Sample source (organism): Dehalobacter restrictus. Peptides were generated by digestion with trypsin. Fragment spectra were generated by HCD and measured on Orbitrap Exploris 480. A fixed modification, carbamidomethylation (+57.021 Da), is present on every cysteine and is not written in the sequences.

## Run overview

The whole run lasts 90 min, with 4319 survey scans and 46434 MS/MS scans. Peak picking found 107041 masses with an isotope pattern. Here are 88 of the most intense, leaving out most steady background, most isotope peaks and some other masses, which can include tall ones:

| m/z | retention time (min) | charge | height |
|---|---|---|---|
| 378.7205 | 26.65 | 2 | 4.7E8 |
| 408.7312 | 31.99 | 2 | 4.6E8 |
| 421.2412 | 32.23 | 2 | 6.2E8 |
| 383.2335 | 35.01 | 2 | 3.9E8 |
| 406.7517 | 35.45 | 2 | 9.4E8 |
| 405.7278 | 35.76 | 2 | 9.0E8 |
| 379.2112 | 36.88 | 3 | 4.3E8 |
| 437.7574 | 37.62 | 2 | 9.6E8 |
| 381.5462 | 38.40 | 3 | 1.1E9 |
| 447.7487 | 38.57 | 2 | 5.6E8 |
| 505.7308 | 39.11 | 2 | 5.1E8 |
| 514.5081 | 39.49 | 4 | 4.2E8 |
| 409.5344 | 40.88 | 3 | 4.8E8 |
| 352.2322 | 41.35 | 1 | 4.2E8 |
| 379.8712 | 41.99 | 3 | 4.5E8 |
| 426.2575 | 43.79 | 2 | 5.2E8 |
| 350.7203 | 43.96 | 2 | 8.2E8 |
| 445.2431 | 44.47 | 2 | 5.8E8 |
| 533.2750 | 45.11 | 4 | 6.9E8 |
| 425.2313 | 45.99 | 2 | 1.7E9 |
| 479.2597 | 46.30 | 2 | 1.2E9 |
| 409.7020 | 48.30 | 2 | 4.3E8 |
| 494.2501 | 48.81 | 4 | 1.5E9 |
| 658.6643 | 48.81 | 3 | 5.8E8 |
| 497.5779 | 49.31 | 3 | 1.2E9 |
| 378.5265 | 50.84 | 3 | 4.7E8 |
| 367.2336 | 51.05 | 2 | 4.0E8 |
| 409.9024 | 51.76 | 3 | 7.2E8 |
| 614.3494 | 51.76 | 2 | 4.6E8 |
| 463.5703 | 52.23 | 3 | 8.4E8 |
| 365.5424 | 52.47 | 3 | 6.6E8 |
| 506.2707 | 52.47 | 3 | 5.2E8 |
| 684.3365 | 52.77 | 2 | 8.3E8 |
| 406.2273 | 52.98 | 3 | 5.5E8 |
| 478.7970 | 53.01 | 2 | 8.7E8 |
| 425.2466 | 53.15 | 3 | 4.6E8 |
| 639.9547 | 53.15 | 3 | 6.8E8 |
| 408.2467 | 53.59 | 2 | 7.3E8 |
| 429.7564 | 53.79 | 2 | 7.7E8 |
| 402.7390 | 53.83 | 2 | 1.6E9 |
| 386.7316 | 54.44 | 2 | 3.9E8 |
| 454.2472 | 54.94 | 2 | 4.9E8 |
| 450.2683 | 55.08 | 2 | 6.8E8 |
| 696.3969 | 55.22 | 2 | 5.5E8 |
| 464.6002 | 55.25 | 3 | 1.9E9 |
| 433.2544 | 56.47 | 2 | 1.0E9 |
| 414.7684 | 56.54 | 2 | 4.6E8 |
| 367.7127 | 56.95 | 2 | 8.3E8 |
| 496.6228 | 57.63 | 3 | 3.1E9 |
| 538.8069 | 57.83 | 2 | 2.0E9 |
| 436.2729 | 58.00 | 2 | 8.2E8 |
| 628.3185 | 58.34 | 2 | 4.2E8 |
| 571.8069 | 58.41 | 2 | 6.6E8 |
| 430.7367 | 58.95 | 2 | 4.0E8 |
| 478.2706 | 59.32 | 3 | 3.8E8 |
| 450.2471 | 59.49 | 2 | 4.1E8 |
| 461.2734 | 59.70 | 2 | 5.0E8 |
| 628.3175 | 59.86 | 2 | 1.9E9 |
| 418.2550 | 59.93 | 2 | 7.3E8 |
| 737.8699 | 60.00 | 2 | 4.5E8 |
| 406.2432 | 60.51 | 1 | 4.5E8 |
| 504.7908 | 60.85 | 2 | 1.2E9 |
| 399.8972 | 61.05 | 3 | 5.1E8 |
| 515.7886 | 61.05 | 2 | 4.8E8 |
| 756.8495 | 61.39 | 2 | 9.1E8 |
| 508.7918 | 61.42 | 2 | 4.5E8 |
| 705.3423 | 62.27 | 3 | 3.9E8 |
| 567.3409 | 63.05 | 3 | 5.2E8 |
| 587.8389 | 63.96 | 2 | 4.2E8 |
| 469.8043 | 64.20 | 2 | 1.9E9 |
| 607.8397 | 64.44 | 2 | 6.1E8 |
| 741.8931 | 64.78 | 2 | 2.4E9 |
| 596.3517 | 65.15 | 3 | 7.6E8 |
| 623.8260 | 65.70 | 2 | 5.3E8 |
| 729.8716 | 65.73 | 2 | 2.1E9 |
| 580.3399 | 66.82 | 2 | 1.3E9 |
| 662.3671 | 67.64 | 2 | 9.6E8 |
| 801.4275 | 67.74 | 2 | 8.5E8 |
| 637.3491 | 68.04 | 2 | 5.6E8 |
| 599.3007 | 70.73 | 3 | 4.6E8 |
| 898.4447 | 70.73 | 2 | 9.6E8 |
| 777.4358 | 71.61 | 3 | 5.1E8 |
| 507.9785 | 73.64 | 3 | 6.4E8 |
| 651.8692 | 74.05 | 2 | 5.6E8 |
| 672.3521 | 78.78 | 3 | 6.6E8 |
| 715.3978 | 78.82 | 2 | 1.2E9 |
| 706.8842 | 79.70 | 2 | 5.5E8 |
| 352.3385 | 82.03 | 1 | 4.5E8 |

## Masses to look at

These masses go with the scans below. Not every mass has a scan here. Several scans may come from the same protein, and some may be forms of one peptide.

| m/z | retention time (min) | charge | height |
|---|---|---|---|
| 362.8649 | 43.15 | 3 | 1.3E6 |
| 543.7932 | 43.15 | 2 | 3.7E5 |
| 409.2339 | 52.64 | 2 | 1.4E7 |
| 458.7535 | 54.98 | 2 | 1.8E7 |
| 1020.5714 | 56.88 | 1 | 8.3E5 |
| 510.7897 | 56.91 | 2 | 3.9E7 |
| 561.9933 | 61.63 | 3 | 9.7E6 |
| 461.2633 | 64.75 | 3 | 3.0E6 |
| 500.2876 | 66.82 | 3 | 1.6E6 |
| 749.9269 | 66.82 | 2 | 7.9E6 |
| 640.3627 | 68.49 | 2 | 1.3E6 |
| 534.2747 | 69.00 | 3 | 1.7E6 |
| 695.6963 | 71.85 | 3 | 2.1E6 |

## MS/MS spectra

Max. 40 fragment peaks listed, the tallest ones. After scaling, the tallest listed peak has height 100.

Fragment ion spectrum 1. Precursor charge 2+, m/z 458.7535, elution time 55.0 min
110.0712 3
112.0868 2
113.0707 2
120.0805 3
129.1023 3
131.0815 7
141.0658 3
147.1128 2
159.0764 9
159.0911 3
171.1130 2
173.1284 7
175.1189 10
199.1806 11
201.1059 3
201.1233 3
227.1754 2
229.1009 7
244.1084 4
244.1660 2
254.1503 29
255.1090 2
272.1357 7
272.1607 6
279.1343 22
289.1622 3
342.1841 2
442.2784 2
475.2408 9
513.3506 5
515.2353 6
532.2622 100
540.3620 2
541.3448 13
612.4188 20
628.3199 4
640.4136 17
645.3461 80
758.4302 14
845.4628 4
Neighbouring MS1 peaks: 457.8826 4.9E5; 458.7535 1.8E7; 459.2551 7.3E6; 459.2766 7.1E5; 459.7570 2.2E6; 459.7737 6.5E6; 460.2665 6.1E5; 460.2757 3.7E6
Assignments:
y1 +R	175.1189
y2 +N	289.1622
y3 +W	475.2408
y4 +G	532.2622
y5 +I	645.3461
y6 +I	758.4302
y7 +S	845.4628
b2 +AS	159.0764
b3 +I	272.1607
y2-NH3	272.1357
y4-NH3	515.2353
y5-NH3	628.3199
b2-H2O	141.0658
b3-H2O	254.1503
a2	131.0815
a3	244.1660
internal IG	171.1130
internal SI-CO	173.1284
internal II-CO	199.1806
internal SI	201.1233
internal II	227.1754
internal GW	244.1084
immonium R-NH3	112.0868
immonium W	159.0911
First choice: ASIIGWNR (confidence 99%)

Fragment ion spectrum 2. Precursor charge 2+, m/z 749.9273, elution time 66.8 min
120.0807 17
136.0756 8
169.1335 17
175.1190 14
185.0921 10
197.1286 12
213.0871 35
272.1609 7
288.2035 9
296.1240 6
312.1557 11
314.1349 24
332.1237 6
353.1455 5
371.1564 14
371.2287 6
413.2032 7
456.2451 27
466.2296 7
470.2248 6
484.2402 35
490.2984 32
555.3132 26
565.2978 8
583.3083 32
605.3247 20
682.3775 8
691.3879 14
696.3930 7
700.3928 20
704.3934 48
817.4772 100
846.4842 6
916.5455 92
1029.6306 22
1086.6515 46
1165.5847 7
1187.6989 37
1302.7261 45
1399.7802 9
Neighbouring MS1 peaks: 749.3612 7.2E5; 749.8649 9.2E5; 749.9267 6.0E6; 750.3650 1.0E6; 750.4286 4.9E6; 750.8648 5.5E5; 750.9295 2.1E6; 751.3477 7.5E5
Assignments:
y1 +R	175.1190
y2 +L	288.2035
y4 +TT	490.2984
y5 +D	605.3247
y6 +V	704.3934
y7 +I	817.4772
y8 +V	916.5455
y9 +L	1029.6306
y10 +G	1086.6515
y11 +T	1187.6989
y12 +D	1302.7261
y13 +P	1399.7802
y13++	700.3928
b2 +VP	197.1286
b3 +D	312.1557
b4 +T	413.2032
b5 +G	470.2248
b6 +L	583.3083
b7 +V	682.3775
y13-H2O++	691.3879
b6-H2O	565.2978
a2	169.1335
a6	555.3132
internal PD-CO	185.0921
internal PD	213.0871
internal TGL	272.1609
internal PDT-H2O	296.1240
internal PDT	314.1349
internal PDTG	371.1564
internal TGLV	371.2287
internal PDTGL	484.2402
First choice: VPDTGLVIVDTTLR (confidence 99%)

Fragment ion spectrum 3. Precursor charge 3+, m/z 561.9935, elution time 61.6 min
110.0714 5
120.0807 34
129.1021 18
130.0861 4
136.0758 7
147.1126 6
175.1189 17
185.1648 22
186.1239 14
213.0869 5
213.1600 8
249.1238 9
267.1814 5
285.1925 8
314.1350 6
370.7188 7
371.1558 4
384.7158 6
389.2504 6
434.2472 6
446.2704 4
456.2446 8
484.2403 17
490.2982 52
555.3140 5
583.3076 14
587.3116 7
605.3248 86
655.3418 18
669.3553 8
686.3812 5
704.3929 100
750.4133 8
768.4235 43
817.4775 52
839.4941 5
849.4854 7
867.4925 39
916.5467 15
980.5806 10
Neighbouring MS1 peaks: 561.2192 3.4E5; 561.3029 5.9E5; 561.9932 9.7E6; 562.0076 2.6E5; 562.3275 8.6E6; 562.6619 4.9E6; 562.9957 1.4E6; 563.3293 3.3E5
Compared with scan 2, the neutral mass is about 185.12 Da heavier. Recurring here: scan 2's y1, y4, y5, y6, y7 and y8. Shifted by that mass: that scan's b5 to 655.3418 (b7 here), b6 to 768.4235 (b8 here), b7 to 867.4925 (b9 here).
Assignments:
y1 +R	175.1189
y3 +TL	389.2504
y4 +T	490.2982
y5 +D	605.3248
y6 +V	704.3929
y7 +I	817.4775
y8 +V	916.5467
b2 +GK	186.1239
b3 +V	285.1925
b7	655.3418
b8 +L	768.4235
b8++	384.7158
b9 +V	867.4925
b9++	434.2472
b10 +I	980.5806
y5-H2O	587.3116
y6-H2O	686.3812
b3-H2O	267.1814
b8-H2O	750.4133
b9-H2O	849.4854
a9	839.4941
internal LV-CO	185.1648
internal PD	213.0869
internal LV	213.1600
internal PDT	314.1350
internal PDTG	371.1558
internal PDTGL	484.2403
internal PDTGLV	583.3076
First choice: GKVPDTGLVIVDTTLR (confidence 99%)

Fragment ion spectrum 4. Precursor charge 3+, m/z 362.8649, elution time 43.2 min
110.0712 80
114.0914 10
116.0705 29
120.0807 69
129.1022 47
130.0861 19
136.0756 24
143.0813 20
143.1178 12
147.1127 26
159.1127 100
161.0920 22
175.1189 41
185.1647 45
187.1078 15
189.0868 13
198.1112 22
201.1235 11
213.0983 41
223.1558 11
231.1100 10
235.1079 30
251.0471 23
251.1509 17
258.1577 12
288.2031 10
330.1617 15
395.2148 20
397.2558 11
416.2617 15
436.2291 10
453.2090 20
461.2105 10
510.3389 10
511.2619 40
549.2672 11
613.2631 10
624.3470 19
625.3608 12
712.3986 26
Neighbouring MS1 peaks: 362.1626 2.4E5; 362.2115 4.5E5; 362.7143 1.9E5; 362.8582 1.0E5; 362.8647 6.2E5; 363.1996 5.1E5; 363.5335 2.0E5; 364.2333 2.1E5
Assignments:
y1 +K	147.1127
y3 +HI	397.2558
y4 +I	510.3389
y5 +D	625.3608
y6 +S	712.3986
b2 +SV	187.1078
y1-H2O	129.1022
y1-NH3	130.0861
a2	159.1127
internal SDIH	453.2090
immonium H	110.0712
First choice: SVSTSDIHIK (confidence 95%)

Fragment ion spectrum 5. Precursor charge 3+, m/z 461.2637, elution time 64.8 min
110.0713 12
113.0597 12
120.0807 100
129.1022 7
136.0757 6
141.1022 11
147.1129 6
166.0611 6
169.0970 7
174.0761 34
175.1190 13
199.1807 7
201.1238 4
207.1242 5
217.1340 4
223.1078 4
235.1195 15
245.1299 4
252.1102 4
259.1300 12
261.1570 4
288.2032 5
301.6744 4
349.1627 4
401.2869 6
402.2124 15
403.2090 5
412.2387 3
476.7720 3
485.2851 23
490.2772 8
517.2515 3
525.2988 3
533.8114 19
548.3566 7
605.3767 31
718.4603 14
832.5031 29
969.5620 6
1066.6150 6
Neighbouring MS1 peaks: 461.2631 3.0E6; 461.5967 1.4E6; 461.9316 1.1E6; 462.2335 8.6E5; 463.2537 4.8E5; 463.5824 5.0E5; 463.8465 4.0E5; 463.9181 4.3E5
Assignments:
y1 +R	175.1190
y2 +L	288.2032
y3 +L	401.2869
y4 +F	548.3566
y5 +G	605.3767
y6 +L	718.4603
y7 +N	832.5031
y8 +H	969.5620
y8++	485.2851
y9 +P	1066.6150
y9++	533.8114
y11+++ +PA	412.2387
b2 +FP	245.1299
y8-NH3++	476.7720
y9-NH3++	525.2988
a2	217.1340
internal PA-CO	141.1022
internal PA	169.0970
internal PH-CO	207.1242
internal PH	235.1195
internal HN	252.1102
internal PHN	349.1627
internal PAPH	403.2090
internal PAPHN	517.2515
immonium H	110.0713
immonium F	120.0807
First choice: FPAPHNLGFLLR (confidence 99%)

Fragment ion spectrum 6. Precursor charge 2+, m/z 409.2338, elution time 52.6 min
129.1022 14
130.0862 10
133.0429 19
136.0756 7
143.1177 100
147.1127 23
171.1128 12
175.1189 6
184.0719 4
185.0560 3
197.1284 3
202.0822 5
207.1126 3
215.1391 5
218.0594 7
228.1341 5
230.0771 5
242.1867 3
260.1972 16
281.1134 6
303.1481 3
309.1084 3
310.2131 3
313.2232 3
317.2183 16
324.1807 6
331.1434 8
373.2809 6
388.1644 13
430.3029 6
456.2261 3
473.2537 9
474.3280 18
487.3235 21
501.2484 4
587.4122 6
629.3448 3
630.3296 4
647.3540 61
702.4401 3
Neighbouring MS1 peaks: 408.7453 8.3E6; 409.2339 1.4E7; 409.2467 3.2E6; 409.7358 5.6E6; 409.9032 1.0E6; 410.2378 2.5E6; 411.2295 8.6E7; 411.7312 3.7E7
Assignments:
y1 +K	147.1127
y2 +L	260.1972
y3 +G	317.2183
y4 +L	430.3029
y5 +G	487.3235
y6 +C	647.3540
y6++	324.1807
b2 +GI	171.1128
b3 +C	331.1434
b4 +G	388.1644
b5 +L	501.2484
y1-H2O	129.1022
y1-NH3	130.0862
y2-H2O	242.1867
y6-NH3	630.3296
a2	143.1177
a3	303.1481
a5	473.2537
internal CG	218.0594
internal GLG	228.1341
immonium C(cam)	133.0429
First choice: GICGLGLK (confidence 99%)
Probably mixed in: NDITLLK (2+), giving b2 230.0771, y3 373.2809, y4 474.3280, y5 587.4122, y6 702.4401

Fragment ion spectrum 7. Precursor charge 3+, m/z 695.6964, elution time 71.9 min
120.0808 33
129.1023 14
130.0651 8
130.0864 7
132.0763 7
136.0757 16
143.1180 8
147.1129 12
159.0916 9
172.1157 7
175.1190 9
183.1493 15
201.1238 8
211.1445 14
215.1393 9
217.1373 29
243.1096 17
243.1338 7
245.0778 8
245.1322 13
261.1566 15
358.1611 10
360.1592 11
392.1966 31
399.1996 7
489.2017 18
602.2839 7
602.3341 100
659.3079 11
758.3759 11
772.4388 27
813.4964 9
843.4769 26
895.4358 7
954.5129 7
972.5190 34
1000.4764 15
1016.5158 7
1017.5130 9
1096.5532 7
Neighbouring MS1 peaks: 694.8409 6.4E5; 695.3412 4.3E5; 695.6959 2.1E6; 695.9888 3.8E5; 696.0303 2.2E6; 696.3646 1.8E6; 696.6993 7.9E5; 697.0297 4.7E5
Assignments:
y1 +K	147.1129
y3 +GG	261.1566
y4 +M	392.1966
y6 +PI	602.3341
y8 +GI	772.4388
y9 +A	843.4769
y10 +E	972.5190
b2 +ML	245.1322
b3 +D	360.1592
b4 +E	489.2017
b5 +I	602.2839
b6 +G	659.3079
b7 +V	758.3759
b9 +NQ	1000.4764
y1-H2O	129.1023
y1-NH3	130.0864
y10-H2O	954.5129
a2	217.1373
internal IP-CO	183.1493
internal IP	211.1445
internal EI-CO	215.1393
internal NQ	243.1096
internal EI	243.1338
internal DE	245.0778
internal LDE	358.1611
internal GVNQ	399.1996
First choice: MLDEIGVNQIEAGIPIMGGK (confidence 99%)

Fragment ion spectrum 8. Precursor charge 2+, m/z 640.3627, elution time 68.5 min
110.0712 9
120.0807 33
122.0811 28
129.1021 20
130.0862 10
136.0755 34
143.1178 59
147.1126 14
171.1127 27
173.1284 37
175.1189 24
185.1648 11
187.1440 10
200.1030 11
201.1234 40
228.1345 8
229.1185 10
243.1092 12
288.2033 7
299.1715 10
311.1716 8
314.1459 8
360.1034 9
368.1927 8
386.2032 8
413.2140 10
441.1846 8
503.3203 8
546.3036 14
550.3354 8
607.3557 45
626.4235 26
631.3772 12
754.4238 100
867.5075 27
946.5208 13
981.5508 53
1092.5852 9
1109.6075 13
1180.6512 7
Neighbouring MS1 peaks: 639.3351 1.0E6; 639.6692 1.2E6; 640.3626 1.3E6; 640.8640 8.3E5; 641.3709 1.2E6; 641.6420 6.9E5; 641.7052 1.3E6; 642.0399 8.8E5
Assignments:
y1 +R	175.1189
y2 +L	288.2033
y4 +YV	550.3354
y5 +G	607.3557
y6 +F	754.4238
y7 +I	867.5075
y8 +N	981.5508
y9 +Q	1109.6075
y10 +A	1180.6512
b2 +VA	171.1127
b3 +Q	299.1715
b4 +N	413.2140
y9-NH3	1092.5852
a2	143.1178
internal AQ	200.1030
internal NI	228.1345
internal QN	243.1092
internal AQN	314.1459
immonium F	120.0807
immonium Y	136.0755
First choice: VAQNIFGYVLR (confidence 99%)

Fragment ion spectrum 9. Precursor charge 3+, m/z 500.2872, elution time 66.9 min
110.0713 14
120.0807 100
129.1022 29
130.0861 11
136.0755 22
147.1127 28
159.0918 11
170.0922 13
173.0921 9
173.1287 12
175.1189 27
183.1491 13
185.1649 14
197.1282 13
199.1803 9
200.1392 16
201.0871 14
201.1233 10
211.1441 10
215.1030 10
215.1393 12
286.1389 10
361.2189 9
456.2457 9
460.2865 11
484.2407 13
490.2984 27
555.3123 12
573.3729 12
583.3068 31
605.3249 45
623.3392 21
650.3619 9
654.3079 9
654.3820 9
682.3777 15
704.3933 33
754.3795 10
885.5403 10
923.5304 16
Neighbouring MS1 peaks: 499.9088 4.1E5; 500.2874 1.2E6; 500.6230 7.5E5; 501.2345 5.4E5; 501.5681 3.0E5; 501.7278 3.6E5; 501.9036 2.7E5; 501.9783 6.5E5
Same neutral mass as scan 2, at another charge and at about the same time. The peaks in common include that scan's b2, b6, b7, y1, y4, y5 and y6.
Assignments:
y1 +R	175.1189
y4 +TTL	490.2984
y5 +D	605.3249
y6 +V	704.3933
b2 +VP	197.1282
b6	583.3068
b7 +V	682.3777
a6	555.3123
a7	654.3820
internal PDTGL	484.2407
First choice: VPDTGLVIVDTTLR (confidence 99%)

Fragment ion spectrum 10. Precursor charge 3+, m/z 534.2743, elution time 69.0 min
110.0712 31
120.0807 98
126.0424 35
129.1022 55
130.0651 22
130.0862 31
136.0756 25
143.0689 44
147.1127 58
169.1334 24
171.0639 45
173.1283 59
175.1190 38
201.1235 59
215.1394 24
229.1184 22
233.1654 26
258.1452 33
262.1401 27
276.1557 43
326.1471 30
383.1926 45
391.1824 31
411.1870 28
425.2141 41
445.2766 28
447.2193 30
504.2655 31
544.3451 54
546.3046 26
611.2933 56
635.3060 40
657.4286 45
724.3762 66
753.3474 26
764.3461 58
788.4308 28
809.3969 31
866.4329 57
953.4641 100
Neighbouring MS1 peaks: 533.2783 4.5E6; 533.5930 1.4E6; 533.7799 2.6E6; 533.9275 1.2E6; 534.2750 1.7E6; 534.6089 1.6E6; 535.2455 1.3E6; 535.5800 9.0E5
Assignments:
y1 +K	147.1127
y2 +E	276.1557
y3 +D	391.1824
y4 +L	504.2655
y5 +M	635.3060
y6 +E	764.3461
b3 +TSH	326.1471
b4 +V	425.2141
b5 +W	611.2933
b6 +L	724.3762
y1-H2O	129.1022
y1-NH3	130.0862
y2-H2O	258.1452
immonium H	110.0712
First choice: TSHVWLIEMLDEK (confidence 99%)

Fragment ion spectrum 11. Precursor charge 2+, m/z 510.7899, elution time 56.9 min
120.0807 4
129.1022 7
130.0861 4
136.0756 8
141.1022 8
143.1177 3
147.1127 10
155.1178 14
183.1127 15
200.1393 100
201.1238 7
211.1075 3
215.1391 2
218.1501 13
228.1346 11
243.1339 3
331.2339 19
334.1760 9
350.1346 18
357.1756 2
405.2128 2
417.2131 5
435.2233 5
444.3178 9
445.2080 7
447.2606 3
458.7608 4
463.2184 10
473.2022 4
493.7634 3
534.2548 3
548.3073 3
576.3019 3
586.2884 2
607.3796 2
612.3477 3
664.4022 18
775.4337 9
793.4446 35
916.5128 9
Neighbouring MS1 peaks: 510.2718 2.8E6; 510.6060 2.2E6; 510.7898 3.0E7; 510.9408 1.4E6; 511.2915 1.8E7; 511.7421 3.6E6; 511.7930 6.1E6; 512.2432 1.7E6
Assignments:
y1 +K	147.1127
y2 +A	218.1501
y3 +L	331.2339
y4 +I	444.3178
y5 +Y	607.3796
y6 +G	664.4022
y7 +E	793.4446
b2 +NI	228.1346
b3 +E	357.1756
y1-H2O	129.1022
y1-NH3	130.0861
y2-NH3	201.1238
y7-H2O	775.4337
b2-NH3	211.1075
a2	200.1393
internal IE-CO	215.1391
internal IE	243.1339
internal GYI	334.1760
internal EGY	350.1346
internal GYIL	447.2606
internal IEGY	463.2184
immonium Y	136.0756
First choice: NIEGYILAK (confidence 99%)

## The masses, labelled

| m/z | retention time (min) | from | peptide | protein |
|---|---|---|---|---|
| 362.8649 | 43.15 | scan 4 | SVSTSDIHIK | nifV |
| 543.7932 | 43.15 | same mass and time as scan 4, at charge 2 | SVSTSDIHIK | nifV |
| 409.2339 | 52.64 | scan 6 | GICGLGLK | nifV |
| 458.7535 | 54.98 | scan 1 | ASIIGWNR | nifV |
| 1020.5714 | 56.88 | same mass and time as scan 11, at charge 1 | NIEGYILAK | Hotdog fold thioesterase (A0A857DL87) |
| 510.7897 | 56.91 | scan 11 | NIEGYILAK | Hotdog fold thioesterase (A0A857DL87) |
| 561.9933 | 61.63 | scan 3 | GKVPDTGLVIVDTTLR | nifV |
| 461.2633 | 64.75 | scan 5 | FPAPHNLGFLLR | DUF255 domain-containing protein (A0A857DHA1) |
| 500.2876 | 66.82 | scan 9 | VPDTGLVIVDTTLR | nifV |
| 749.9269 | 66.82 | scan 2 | VPDTGLVIVDTTLR | nifV |
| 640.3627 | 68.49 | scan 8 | VAQNIFGYVLR | DUF255 domain-containing protein (A0A857DHA1) |
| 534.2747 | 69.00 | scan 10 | TSHVWLIEMLDEK | Hotdog fold thioesterase (A0A857DL87) |
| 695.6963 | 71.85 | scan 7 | MLDEIGVNQIEAGIPIMGGK | nifV |

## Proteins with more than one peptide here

- Scans 1, 2, 3, 4, 6, 7 and 9: 6 peptides of Homocitrate synthase (nifV, A0A857DKU3). These scans cover residues 2-17, 38-57, 64-79 and 99-108 of its 379 residues.
- Scans 5 and 8: 2 peptides of DUF255 domain-containing protein (GQ588_02540, A0A857DHA1). These scans cover residues 184-195 and 272-282 of its 690 residues.
- Scans 10 and 11: 2 peptides of Hotdog fold thioesterase (GQ588_09755, A0A857DL87). These scans cover residues 81-89 and 98-110 of its 129 residues.